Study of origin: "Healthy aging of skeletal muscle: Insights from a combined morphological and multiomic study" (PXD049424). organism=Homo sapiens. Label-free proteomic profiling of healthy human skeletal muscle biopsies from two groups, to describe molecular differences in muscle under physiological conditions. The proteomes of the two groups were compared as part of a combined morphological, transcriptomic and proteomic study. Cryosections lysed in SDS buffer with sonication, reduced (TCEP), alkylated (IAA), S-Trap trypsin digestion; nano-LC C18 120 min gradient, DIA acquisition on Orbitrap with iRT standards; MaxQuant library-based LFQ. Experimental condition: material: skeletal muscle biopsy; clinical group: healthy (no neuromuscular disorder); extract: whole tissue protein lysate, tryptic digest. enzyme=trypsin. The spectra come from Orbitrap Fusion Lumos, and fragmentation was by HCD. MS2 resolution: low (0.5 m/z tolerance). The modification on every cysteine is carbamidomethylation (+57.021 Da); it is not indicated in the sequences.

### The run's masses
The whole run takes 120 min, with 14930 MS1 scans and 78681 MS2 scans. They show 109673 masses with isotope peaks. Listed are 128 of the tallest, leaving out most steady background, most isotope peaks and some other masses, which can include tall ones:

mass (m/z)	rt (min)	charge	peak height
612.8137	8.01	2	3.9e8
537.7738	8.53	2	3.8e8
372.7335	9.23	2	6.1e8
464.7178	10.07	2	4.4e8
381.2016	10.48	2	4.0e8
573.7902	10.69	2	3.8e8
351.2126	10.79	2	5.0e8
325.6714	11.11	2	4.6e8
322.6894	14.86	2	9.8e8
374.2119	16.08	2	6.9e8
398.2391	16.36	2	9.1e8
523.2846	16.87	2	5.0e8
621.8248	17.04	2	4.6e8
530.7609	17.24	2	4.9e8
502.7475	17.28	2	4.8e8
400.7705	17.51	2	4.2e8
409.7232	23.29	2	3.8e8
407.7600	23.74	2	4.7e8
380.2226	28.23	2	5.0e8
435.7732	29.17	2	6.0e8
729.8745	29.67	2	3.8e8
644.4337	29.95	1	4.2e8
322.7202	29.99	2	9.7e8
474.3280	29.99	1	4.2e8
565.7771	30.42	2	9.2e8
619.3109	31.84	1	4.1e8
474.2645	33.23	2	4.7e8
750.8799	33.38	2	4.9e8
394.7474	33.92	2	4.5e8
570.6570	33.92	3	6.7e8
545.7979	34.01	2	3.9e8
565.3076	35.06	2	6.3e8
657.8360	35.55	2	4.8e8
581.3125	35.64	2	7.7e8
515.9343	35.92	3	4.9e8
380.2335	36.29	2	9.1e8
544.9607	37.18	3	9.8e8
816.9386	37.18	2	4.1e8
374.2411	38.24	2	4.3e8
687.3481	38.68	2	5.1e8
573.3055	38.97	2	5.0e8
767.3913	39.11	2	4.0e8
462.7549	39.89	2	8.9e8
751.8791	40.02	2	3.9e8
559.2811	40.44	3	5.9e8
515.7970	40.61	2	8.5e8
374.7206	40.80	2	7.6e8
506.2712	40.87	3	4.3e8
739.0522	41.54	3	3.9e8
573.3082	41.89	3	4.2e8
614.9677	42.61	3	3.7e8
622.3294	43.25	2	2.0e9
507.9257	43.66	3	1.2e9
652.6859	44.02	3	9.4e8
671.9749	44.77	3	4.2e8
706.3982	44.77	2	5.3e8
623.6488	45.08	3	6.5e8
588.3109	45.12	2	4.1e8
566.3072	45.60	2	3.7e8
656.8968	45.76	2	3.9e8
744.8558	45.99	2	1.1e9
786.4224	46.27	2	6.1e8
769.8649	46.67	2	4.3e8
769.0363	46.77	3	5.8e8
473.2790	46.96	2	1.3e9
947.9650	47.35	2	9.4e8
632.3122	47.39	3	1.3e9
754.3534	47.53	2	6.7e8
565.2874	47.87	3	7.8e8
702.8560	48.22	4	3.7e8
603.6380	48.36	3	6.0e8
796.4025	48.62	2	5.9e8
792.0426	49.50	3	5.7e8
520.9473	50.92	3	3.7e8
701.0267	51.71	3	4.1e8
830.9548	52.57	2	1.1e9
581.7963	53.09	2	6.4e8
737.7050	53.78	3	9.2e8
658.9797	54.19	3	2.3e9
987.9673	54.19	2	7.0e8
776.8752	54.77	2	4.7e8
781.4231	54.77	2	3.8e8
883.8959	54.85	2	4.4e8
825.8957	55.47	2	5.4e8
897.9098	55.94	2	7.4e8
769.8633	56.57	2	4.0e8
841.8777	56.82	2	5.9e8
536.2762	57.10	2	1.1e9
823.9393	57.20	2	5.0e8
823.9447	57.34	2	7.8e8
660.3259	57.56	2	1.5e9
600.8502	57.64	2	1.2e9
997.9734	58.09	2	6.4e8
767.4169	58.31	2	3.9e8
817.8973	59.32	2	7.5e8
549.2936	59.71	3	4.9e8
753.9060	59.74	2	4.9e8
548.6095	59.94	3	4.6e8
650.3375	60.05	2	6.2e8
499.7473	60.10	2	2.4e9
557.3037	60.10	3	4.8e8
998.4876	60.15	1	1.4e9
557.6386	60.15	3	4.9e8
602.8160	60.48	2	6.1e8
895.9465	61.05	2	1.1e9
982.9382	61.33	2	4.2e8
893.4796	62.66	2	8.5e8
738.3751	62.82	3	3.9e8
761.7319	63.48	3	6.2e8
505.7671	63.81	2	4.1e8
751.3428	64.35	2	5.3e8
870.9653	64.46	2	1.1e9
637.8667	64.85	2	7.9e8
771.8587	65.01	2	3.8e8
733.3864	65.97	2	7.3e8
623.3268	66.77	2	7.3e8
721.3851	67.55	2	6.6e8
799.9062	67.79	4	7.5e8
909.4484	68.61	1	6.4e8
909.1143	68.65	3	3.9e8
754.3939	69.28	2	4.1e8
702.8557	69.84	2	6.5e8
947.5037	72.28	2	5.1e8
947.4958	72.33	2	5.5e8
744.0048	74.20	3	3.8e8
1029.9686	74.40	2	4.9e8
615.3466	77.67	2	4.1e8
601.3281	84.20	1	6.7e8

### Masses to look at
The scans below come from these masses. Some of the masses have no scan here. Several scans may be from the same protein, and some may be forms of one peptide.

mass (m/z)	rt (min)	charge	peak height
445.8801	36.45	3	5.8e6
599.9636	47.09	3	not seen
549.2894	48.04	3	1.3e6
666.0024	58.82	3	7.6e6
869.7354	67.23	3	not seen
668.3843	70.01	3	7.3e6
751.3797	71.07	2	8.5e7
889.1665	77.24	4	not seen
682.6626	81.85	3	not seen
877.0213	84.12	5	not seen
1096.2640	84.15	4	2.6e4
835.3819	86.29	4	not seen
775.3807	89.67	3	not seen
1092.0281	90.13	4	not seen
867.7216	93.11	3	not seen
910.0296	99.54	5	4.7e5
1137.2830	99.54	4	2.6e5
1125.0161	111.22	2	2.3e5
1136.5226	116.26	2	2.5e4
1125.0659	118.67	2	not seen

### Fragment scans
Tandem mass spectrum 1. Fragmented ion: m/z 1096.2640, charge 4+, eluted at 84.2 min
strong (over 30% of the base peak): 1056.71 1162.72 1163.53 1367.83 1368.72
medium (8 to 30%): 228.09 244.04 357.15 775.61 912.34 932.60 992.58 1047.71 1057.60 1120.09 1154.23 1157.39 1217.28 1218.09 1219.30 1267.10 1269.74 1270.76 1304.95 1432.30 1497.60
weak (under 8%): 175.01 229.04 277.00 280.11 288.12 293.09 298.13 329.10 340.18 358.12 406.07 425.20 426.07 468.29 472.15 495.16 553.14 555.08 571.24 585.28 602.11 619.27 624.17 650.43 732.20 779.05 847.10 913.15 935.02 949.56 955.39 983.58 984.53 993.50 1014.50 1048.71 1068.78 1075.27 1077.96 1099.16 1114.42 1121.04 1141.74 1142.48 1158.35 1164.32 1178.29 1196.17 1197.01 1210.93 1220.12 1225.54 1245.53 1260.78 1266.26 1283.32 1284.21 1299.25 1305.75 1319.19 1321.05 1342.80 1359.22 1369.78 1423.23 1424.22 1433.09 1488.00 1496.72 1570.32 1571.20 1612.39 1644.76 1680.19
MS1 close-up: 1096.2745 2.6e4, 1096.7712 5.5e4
Best match: LNEIDFYEAFM[Oxidation]EEPVTIPDKPNSEEEIVNFVEEHRR via the M+1 peak, low, 60%; or something unlisted, low, 40%
Marked peaks: 175.01 = y1+; 228.09 = b2+; 329.10 = a3+; 340.18 = b3-NH3+; 357.15 = b3+; 358.12 = b3+ M+1; 468.29 = y3+; 585.28 = b5+; 775.61 = y19+++; 912.34 = y23+++; 1056.71 = y17++; 1077.96 = b18++; 1120.09 = y28+++; 1162.72 = y19++; 1217.28 = y30+++; 1219.30 = y20++; 1225.54 = b10-NH3+; 1269.74 = y21++; 1304.95 = y32+++ or b22++; 1319.19 = y22++; 1367.83 = y23++; 1432.30 = y24++; 1496.72 = y25++; 1570.32 = y26++

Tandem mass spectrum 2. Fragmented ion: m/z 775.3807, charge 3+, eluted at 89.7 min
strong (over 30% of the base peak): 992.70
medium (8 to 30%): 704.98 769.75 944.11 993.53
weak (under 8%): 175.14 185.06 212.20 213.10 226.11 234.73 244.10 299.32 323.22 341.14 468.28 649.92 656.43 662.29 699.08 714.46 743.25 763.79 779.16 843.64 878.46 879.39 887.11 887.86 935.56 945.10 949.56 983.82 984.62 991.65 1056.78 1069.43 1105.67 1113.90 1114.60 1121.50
Best match: PDKPNSEEEIVNFVEEHRR, high, 99%
Marked peaks: 175.14 = y1+; 185.06 = a2+; 213.10 = b2+; 323.22 = b3-H2O+; 341.14 = b3+; 662.29 = y16+++; 704.98 = y17+++; 743.25 = y18+++; 779.16 = y12++; 843.64 = y13++; 887.11 = y14++; 944.11 = y15++; 992.70 = y16++; 1056.78 = y17++

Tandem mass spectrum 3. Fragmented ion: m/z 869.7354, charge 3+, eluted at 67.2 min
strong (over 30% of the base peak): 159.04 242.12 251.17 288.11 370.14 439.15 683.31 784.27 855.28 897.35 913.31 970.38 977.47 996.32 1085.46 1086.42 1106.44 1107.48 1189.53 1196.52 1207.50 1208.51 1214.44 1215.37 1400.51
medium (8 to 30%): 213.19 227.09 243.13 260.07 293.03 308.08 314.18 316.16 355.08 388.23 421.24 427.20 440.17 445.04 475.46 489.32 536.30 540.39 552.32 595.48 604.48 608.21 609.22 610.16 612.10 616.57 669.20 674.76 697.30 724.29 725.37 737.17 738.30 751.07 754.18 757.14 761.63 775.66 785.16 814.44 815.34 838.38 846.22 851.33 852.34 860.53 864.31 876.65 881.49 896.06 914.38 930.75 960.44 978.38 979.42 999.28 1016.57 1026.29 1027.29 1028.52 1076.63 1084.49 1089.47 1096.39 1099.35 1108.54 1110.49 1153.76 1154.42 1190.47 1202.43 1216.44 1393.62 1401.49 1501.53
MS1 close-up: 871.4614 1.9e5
Best match: KLKPESMYETWEDDMDGIHIVA, fairly high, 90%
Marked peaks: 159.04 = immonium W; 242.12 = b2+; 370.14 = b3+; 439.15 = y4+; 489.32 = b8++; 552.32 = y5+; 604.48 = b10++; 608.21 = y11++; 609.22 = y6+; 683.31 = b6+; 697.30 = b11++; 724.29 = y7+; 814.44 = b7+; 855.28 = y8+; 897.35 = y15++; 970.38 = y9+; 977.47 = b8+; 978.38 = b8+ M+1; 1085.46 = y10+; 1086.42 = y10+ M+1; 1089.47 = b9-NH3+; 1106.44 = b9+; 1107.48 = b9+ M+1; 1153.76 = b19++; 1189.53 = b10-H2O+; 1207.50 = b10+; 1208.51 = b10+ M+1; 1214.44 = y11+; 1215.37 = y11+ M+1; 1393.62 = b11+; 1400.51 = y12+; 1401.49 = y12+ M+1; 1501.53 = y13+

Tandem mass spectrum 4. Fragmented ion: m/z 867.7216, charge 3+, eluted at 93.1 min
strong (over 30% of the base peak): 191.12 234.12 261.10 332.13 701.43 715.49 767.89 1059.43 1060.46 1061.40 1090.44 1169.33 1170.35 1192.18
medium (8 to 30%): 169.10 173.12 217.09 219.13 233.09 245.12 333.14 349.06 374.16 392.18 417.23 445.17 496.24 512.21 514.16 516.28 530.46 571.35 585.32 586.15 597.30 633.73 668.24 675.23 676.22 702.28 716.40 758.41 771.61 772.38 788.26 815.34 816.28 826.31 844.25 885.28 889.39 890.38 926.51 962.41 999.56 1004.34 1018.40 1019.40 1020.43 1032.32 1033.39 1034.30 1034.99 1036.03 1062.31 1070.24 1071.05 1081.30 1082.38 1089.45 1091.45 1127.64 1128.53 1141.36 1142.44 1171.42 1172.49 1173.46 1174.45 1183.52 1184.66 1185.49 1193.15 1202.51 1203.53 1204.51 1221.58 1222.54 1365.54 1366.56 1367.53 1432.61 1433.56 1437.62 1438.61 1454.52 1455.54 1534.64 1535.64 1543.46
Best match: unassigned

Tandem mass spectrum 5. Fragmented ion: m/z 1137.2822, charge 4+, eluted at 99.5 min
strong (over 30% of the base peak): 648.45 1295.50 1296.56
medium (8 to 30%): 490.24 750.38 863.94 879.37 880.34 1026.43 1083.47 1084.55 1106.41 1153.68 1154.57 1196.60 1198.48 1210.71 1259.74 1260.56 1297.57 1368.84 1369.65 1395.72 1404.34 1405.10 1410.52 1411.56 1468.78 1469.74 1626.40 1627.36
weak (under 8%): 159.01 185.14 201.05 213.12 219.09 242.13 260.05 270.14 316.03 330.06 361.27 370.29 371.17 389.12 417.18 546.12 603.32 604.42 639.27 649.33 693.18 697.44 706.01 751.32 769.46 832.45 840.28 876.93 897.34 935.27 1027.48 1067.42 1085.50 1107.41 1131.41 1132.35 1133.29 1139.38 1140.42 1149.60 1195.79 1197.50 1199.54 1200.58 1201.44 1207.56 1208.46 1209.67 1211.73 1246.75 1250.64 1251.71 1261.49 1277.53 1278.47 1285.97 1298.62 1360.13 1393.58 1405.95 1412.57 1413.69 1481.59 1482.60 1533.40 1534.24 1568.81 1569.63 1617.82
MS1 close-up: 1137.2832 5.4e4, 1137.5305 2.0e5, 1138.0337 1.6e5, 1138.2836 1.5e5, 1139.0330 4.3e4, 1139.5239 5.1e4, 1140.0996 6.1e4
Relative to scan 3, the neutral mass is about 1938.92 Da heavier. Recurring here: that scan's b3+, b9+, b10+ and b19++.
Best match: KLKPESMYETWEDDMDGIHIVAFAEEADPDGFEFLETLK, high, 99%
Marked peaks: 159.01 = immonium W; 260.05 = y2+; 361.27 = y3+; 370.29 = b3+; 490.24 = y4+; 603.32 = y5+; 648.45 = y11++; 750.38 = y6+; 751.32 = y6+ M+1; 863.94 = b22+++; 876.93 = b14++; 879.37 = y7+; 880.34 = y7+ M+1; 1026.43 = y8+; 1027.48 = y8+ M+1; 1083.47 = y9+; 1084.55 = y9+ M+1; 1106.41 = b9+; 1107.41 = b9+ M+1; 1153.68 = b19++; 1198.48 = y10+; 1199.54 = y10+ M+1; 1207.56 = b10+; 1259.74 = b21++; 1277.53 = y11-H2O+; 1295.50 = y11+; 1296.56 = y11+ M+1; 1368.84 = b23++; 1404.34 = b24++; 1410.52 = y12+; 1411.56 = y12+ M+1; 1468.78 = b25++; 1481.59 = y13+; 1482.60 = y13+ M+1; 1626.40 = b28++

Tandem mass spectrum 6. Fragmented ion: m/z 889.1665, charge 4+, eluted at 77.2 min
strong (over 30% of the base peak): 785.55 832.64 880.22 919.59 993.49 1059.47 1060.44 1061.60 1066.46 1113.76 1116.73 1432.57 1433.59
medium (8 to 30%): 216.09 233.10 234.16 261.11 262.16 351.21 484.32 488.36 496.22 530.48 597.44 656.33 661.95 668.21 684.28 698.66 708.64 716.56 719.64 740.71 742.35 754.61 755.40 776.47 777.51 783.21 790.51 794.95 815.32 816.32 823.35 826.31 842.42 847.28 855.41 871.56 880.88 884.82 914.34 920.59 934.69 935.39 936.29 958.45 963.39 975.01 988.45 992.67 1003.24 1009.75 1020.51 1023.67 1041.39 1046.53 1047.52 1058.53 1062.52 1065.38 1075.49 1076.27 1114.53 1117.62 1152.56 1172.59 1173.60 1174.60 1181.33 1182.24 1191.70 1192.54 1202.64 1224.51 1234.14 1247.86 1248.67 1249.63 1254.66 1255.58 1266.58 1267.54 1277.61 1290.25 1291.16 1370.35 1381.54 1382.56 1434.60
Best match: SKDSEHYKAFEDAAEEFHPYIPFFATFDSK, high, 99%
Marked peaks: 216.09 = b2+; 234.16 = y2+; 488.36 = b8++; 496.22 = y4+; 597.44 = y5+ or b10++; 661.95 = b11++; 668.21 = y6+; 684.28 = b6+; 785.55 = y13++; 790.51 = b14++; 815.32 = y7+; 832.64 = b21+++; 847.28 = b7+; 884.82 = parent-H2O++++; 919.59 = b16++; 958.45 = b8-NH3+; 1023.67 = y17++; 1046.53 = b9+; 1059.47 = y9+; 1060.44 = y9+ M+1; 1113.76 = y28+++; 1116.73 = y19++; 1172.59 = y10+; 1173.60 = y10+ M+1; 1181.33 = y20++; 1191.70 = b20++; 1254.66 = y21++; 1290.25 = y22++; 1370.35 = b23++; 1432.57 = y12+; 1433.59 = y12+ M+1

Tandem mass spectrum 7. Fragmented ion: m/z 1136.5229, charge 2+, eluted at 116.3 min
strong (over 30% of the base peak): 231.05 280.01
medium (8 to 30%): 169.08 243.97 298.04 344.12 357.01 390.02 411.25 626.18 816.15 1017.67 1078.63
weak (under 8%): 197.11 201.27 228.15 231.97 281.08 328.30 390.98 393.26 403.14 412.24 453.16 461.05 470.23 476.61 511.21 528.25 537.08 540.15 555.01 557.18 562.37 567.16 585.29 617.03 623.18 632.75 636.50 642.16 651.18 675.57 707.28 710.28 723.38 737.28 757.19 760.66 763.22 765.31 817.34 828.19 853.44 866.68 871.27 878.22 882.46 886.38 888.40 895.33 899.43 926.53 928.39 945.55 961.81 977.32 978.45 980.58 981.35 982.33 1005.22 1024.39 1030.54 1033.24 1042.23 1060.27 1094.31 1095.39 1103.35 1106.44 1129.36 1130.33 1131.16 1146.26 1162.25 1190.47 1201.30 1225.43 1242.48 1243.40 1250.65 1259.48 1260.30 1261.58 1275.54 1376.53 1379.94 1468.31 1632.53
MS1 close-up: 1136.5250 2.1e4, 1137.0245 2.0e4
Best match: LNEIDFYEAFMEEPVTIPD, high, 99%
Marked peaks: 228.15 = b2+; 231.05 = y2+; 344.12 = y3+; 357.01 = b3+; 453.16 = b4-NH3+; 470.23 = b4+; 557.18 = a5+; 567.16 = b5-H2O+; 585.29 = b5+; 623.18 = y6-H2O+; 878.22 = b7-NH3+; 895.33 = b7+; 899.43 = y8+; 1024.39 = b8+; 1030.54 = y9+; 1078.63 = b9-NH3+; 1225.43 = b10-NH3+; 1242.48 = b10+; 1243.40 = b10+ M+1

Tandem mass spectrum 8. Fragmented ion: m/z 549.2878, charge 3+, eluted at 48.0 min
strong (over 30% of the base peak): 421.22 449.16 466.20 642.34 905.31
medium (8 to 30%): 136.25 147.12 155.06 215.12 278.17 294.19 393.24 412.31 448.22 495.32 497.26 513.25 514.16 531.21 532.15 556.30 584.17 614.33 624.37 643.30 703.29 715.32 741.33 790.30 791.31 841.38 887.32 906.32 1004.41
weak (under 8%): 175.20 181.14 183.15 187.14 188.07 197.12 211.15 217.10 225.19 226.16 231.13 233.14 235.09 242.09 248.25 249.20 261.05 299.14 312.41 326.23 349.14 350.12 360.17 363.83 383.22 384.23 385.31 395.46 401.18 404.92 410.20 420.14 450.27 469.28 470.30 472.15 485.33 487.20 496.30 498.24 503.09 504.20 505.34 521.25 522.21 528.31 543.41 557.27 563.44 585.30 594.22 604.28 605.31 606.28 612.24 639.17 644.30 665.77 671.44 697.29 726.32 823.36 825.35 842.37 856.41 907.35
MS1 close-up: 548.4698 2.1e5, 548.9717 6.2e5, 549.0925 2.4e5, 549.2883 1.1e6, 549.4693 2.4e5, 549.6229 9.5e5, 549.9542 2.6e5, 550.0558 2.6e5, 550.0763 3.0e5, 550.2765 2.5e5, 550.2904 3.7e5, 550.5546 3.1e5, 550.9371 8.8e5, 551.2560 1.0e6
Best match: KLGLTEVDSM[Oxidation]YVFK, high, 99%
Marked peaks: 147.12 = y1+; 242.09 = b2+; 294.19 = y2+; 299.14 = b3+; 393.24 = y3+; 412.31 = b4+; 495.32 = b5-H2O+; 513.25 = b5+; 556.30 = y4+; 557.27 = y4+ M+1; 614.33 = a6+; 624.37 = b6-H2O+; 642.34 = b6+; 643.30 = b6+ M+1; 703.29 = y5+; 741.33 = b7+ or b13-H2O++; 790.30 = y6+; 791.31 = y6+ M+1; 856.41 = b8+; 887.32 = y7-H2O+; 905.31 = y7+; 906.32 = y7+ M+1; 1004.41 = y8+

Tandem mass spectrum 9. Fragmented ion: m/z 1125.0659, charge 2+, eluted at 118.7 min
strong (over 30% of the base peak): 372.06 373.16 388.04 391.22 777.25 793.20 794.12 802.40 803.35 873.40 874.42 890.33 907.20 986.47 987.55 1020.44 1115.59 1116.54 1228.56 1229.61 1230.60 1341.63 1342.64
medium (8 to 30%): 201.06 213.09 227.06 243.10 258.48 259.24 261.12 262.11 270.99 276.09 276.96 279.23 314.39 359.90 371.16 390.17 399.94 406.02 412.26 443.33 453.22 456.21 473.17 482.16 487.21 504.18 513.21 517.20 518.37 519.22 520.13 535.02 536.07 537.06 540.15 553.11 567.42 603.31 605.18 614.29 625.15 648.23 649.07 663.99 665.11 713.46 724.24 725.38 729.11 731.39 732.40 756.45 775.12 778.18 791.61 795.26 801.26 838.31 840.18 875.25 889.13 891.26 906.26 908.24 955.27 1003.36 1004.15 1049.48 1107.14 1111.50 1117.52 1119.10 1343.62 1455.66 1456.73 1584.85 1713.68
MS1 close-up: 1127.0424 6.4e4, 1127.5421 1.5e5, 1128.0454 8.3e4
Best match: Q[Deamidated]FEMEELILELAAQVLEDK, very low, 30%; or QFEMEELILELAAQ[Deamidated]VLEDK, very low, 25%; or something unlisted, low, 45%
The site of the modification is ambiguous.
Marked peaks (first sequence): 262.11 = y2+; 276.96 = b2+; 388.04 = b3-H2O+; 391.22 = y3+; 406.02 = b3+; 487.21 = y4-NH3+; 504.18 = y4+; 537.06 = b4+; 603.31 = y5+; 648.23 = b5-H2O+; 731.39 = y6+; 777.25 = b6-H2O+; 802.40 = y7+; 873.40 = y8+; 890.33 = b7-H2O+; 986.47 = y9+; 987.55 = y9+ M+1; 1003.36 = b8-H2O+; 1115.59 = y10+; 1228.56 = y11+; 1341.63 = y12+

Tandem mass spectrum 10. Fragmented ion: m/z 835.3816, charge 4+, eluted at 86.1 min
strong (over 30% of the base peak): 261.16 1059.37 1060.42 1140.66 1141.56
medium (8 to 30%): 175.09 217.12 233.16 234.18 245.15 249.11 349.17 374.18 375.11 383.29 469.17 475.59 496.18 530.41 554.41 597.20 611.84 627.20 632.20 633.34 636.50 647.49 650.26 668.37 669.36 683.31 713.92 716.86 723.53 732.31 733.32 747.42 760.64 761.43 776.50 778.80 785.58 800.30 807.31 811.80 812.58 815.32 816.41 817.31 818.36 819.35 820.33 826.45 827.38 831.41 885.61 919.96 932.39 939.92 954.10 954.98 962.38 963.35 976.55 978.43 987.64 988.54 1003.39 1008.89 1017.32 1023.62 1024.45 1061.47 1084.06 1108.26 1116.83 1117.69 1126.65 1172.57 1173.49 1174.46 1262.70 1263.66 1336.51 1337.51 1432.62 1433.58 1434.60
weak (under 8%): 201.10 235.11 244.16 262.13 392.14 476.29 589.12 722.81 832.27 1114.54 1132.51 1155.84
Relative to scan 6, this peptide measures about 215.14 Da lighter. Recurring here: that scan's y4+, y6+, y7+, y10+, y12+, y13++, y17++ and y19++. Moved by the same mass, divided by the ion's charge: that scan's b6+ to 469.17 (b4+ here), b7+ to 632.20 (b5+ here), b9+ to 831.41 (b7+ here), b11++ to 554.41 (b9++ here), b16++ to 811.80 (b14++ here).
Best match: DSEHYKAFEDAAEEFHPYIPFFATFDSK, high, 99%
Marked peaks: 175.09 = a2+ or y3++; 217.12 = y2-NH3+; 234.18 = y2+; 349.17 = y3+; 469.17 = b4+; 496.18 = y4+; 530.41 = y9++; 554.41 = b9++; 597.20 = y5+; 611.84 = b10++; 632.20 = b5+; 647.49 = b11++; 650.26 = y6-H2O+; 668.37 = y6+; 747.42 = b13++; 785.58 = y13++; 811.80 = b14++; 815.32 = y7+; 816.41 = y7+ M+1; 831.41 = b7+; 832.27 = b7+ M+1; 885.61 = b15++; 954.10 = b16++; 962.38 = y8+; 963.35 = y8+ M+1; 978.43 = b8+; 1023.62 = y17++; 1059.37 = y9+ or y18++; 1084.06 = b18++; 1116.83 = y19++; 1140.66 = b19++; 1172.57 = y10+; 1262.70 = b21++; 1432.62 = y12+; 1433.58 = y12+ M+1

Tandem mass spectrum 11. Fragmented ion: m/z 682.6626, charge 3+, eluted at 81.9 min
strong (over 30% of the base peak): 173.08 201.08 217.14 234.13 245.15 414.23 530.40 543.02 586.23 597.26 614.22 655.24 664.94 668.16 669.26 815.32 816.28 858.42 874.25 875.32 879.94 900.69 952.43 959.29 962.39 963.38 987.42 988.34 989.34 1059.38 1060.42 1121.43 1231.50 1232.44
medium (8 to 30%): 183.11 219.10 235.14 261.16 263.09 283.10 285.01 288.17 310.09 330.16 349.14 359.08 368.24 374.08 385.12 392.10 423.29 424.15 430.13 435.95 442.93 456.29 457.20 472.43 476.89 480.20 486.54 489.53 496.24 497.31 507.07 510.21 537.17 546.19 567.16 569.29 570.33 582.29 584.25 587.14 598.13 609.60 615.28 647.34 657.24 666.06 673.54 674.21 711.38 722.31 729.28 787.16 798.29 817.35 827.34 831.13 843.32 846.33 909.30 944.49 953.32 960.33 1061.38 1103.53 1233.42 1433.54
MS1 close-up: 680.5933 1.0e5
Compared with scan 10, the neutral mass is about 1292.53 Da lighter. Recurring here: that scan's y2+, y3+, y4+, y5+, y7+, y8+ and y9++.
Best match: AEEFHPYIPFFATFDSK, high, 99%
Marked peaks: 173.08 = a2+; 183.11 = b2-H2O+; 201.08 = b2+; 234.13 = y2+; 330.16 = b3+; 349.14 = y3+; 496.24 = y4+; 530.40 = y9++; 543.02 = b9++; 597.26 = y5+; 598.13 = y5+ M+1; 614.22 = b5+; 668.16 = y6+ or y11++; 711.38 = b6+; 798.29 = y7-NH3+; 815.32 = y7+; 816.28 = y7+ M+1; 846.33 = a7+; 874.25 = b7+; 875.32 = b7+ M+1; 962.39 = y8+; 963.38 = y8+ M+1; 987.42 = b8+; 1059.38 = y9+; 1060.42 = y9+ M+1; 1231.50 = b10+; 1232.44 = b10+ M+1

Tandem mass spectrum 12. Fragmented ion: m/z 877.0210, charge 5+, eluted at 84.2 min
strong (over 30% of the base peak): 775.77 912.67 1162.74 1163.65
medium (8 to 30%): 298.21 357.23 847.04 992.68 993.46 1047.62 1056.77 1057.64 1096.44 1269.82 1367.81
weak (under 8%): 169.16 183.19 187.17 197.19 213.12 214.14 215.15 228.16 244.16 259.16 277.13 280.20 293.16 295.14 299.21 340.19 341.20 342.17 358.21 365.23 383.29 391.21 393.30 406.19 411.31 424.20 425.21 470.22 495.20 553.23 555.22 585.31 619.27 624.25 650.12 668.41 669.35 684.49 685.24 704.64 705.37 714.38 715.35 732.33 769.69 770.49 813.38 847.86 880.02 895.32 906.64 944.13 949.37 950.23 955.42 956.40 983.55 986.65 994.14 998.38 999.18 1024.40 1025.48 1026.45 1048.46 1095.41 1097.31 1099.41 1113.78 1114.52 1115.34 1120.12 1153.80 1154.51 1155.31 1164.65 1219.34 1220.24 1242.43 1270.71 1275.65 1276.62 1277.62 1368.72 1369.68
Compared with scan 7, this peptide measures about 2109.04 Da heavier. Recurring here: that scan's b2+, b3+, b4+, b5+, b7+, b8+ and b10+.
Best match: LNEIDFYEAFM[Oxidation]EEPVTIPDKPNSEEEIVNFVEEHRR, high, 99%
Marked peaks: 228.16 = b2+; 357.23 = b3+; 358.21 = b3+ M+1; 470.22 = b4+; 585.31 = b5+; 732.33 = b6+; 775.77 = y19+++; 847.04 = y21+++; 895.32 = b7+; 992.68 = y16++; 1024.40 = b8+; 1047.62 = y26+++ or y17-H2O++; 1056.77 = y17++; 1095.41 = b9+; 1096.44 = y27+++; 1162.74 = y19++; 1242.43 = b10+; 1269.82 = y21++; 1367.81 = y23++

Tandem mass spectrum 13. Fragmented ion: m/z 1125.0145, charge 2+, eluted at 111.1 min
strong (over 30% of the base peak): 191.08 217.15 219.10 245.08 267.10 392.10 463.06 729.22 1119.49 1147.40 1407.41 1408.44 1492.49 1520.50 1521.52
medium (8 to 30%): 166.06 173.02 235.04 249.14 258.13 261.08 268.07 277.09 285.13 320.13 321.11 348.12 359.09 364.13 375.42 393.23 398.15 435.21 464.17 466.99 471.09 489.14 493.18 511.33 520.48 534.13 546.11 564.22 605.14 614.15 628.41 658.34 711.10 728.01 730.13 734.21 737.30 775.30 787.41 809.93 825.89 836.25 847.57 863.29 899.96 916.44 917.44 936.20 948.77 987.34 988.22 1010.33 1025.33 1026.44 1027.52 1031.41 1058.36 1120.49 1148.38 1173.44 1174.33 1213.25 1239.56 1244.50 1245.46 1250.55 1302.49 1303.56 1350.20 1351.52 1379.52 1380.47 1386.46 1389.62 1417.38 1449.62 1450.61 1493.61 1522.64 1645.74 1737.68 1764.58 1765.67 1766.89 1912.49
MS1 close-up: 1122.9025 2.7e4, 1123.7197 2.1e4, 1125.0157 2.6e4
Best match: AFEDAAEEFHPYIPFFATF, high, 99%
Marked peaks: 166.06 = y1+; 191.08 = a2+; 219.10 = b2+; 267.10 = y2+; 320.13 = a3+ or y3-H2O+; 348.12 = b3+; 435.21 = a4+; 463.06 = b4+; 464.17 = b4+ M+1; 534.13 = b5+; 605.14 = b6+; 614.15 = y5-H2O+; 729.22 = y6+; 730.13 = y6+ M+1; 734.21 = b7+; 863.29 = b8+; 987.34 = y8-H2O+; 988.22 = y8-H2O+ M+1; 1010.33 = b9+; 1147.40 = b10+; 1148.38 = b10+ M+1; 1239.56 = y10+; 1244.50 = b11+; 1245.46 = b11+ M+1; 1386.46 = y11+; 1407.41 = b12+; 1408.44 = b12+ M+1; 1520.50 = b13+; 1521.52 = b13+ M+1; 1764.58 = b15+; 1765.67 = b15+ M+1

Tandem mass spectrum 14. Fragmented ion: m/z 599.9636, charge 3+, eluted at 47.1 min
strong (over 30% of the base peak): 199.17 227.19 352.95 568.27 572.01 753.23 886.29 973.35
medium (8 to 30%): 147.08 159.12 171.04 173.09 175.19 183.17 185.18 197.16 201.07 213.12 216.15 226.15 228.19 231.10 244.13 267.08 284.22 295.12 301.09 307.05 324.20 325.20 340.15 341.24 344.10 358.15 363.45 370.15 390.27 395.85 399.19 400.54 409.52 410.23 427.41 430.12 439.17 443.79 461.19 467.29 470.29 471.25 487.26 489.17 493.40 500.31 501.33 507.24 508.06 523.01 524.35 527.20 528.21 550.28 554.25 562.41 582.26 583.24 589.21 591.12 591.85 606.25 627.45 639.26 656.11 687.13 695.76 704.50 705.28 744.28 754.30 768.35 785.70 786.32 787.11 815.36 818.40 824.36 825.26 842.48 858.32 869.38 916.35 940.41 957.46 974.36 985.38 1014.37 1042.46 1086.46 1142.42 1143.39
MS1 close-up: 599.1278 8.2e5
Best match: LLYHEPPEDDKASQR, high, 99%
Marked peaks: 175.19 = y1+; 199.17 = a2+; 227.19 = b2+; 352.95 = y6++; 390.27 = y3+ or b3+; 410.23 = y7++; 461.19 = y4+; 527.20 = b4+; 572.01 = y10++; 589.21 = y5+; 753.23 = b6+; 754.30 = b6+ M+1; 786.32 = y13++; 1142.42 = y10+; 1143.39 = y10+ M+1

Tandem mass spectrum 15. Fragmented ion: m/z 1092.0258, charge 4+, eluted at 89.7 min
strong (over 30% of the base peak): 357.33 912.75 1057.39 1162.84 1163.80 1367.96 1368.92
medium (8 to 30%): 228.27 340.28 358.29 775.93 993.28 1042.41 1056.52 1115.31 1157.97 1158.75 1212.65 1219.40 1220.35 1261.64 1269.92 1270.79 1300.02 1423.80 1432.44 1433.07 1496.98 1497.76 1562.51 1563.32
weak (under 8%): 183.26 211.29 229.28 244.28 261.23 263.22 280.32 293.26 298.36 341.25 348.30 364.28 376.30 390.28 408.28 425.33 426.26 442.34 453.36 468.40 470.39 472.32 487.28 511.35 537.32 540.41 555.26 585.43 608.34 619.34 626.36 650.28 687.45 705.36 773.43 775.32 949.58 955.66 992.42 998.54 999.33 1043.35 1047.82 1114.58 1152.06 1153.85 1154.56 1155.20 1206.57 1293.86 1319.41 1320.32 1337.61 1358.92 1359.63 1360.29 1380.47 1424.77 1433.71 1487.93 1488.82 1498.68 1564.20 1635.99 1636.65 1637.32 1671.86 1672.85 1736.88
Against scan 12, the neutral mass is about 15.99 Da lighter. The peaks in common include that scan's b2+, b3+, b4+, b5+, y17++, y19++, y21++ and y23++.
Best match: LNEIDFYEAFMEEPVTIPDKPNSEEEIVNFVEEHRR, high, 99%
Marked peaks: 228.27 = b2+; 340.28 = b3-NH3+; 357.33 = b3+; 358.29 = b3+ M+1; 468.40 = y3+; 470.39 = b4+; 585.43 = b5+; 1056.52 = y17++; 1157.97 = y29+++; 1162.84 = y19++; 1219.40 = y20++; 1269.92 = y21++; 1319.41 = y22++; 1367.96 = y23++; 1432.44 = y24++; 1496.98 = y25++; 1562.51 = y26++; 1635.99 = y27++

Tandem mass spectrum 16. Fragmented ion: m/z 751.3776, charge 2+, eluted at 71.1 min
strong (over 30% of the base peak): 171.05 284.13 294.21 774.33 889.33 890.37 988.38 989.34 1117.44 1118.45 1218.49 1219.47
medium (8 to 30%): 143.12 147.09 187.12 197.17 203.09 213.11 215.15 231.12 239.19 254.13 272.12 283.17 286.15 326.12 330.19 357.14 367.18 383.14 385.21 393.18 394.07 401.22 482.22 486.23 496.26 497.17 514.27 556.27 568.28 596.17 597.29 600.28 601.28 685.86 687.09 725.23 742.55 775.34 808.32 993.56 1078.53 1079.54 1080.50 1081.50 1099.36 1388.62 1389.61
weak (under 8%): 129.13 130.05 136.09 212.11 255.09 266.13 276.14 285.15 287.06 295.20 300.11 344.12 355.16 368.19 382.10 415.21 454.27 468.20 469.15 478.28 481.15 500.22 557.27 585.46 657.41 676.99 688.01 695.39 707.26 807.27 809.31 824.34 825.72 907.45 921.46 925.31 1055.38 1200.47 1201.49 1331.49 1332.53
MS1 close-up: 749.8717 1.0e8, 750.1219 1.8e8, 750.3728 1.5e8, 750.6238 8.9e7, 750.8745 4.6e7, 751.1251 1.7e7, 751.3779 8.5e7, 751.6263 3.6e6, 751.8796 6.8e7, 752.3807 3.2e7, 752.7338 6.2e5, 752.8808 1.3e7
Compared with scan 8, this peptide measures about 144.10 Da lighter. The peaks in common include that scan's y1+, y2+, y3+ and y4+.
Best match: LGLTEVDSMYVFK, fairly high, 90%
Marked peaks: 129.13 = y1-H2O+; 136.09 = immonium Y; 143.12 = a2+; 147.09 = y1+; 171.05 = b2+; 266.13 = b3-H2O+; 276.14 = y2-H2O+; 284.13 = b3+; 294.21 = y2+; 357.14 = a4+; 367.18 = b4-H2O+; 385.21 = b4+; 393.18 = y3+; 394.07 = y3+ M+1; 486.23 = a5+; 496.26 = b5-H2O+; 514.27 = b5+; 556.27 = y4+; 557.27 = y4+ M+1; 742.55 = parent-H2O++; 774.33 = y6+; 775.34 = y6+ M+1; 889.33 = y7+; 890.37 = y7+ M+1; 988.38 = y8+; 989.34 = y8+ M+1; 1117.44 = y9+; 1118.45 = y9+ M+1; 1200.47 = y10-H2O+; 1218.49 = y10+; 1219.47 = y10+ M+1; 1331.49 = y11+; 1332.53 = y11+ M+1; 1388.62 = y12+; 1389.61 = y12+ M+1

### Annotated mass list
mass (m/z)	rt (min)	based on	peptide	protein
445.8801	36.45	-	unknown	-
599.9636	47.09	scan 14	LLYHEPPEDDKASQR	CASQ1
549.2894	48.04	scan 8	KLGLTEVDSM[Oxidation]YVFK	CASQ1
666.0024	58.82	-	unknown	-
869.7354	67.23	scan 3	KLKPESMYETWEDDMDGIHIVA	CASQ1
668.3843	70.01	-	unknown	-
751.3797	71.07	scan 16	LGLTEVDSMYVFK	CASQ1
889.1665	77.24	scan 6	SKDSEHYKAFEDAAEEFHPYIPFFATFDSK	CASQ1
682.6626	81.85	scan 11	AEEFHPYIPFFATFDSK	CASQ1
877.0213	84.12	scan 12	LNEIDFYEAFM[Oxidation]EEPVTIPDKPNSEEEIVNFVEEHRR	CASQ1
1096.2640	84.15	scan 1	LNEIDFYEAFM[Oxidation]EEPVTIPDKPNSEEEIVNFVEEHRR via the M+1 peak (uncertain)	CASQ1, if the peptide is right
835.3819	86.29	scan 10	DSEHYKAFEDAAEEFHPYIPFFATFDSK	CASQ1
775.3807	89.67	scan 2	PDKPNSEEEIVNFVEEHRR	CASQ1
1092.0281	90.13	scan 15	LNEIDFYEAFMEEPVTIPDKPNSEEEIVNFVEEHRR	CASQ1
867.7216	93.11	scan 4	unknown	-
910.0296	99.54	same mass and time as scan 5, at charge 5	KLKPESMYETWEDDMDGIHIVAFAEEADPDGFEFLETLK	CASQ1
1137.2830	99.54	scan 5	KLKPESMYETWEDDMDGIHIVAFAEEADPDGFEFLETLK	CASQ1
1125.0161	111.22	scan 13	AFEDAAEEFHPYIPFFATF	CASQ1
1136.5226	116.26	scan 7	LNEIDFYEAFMEEPVTIPD	CASQ1
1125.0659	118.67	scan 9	Q[Deamidated]FEMEELILELAAQVLEDK (only a guess)	CASQ1, if the peptide is right

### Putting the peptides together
- Scans 2, 3, 5, 6, 7, 8, 10, 11, 12, 13, 14, 15 and 16: 12 peptides of Calsequestrin-1 (CASQ1, P31415). These scans cover residues 69-83, 120-133, 188-217, 226-261 and 266-304 of its 396 residues. Scans 1 and 9 may belong here too.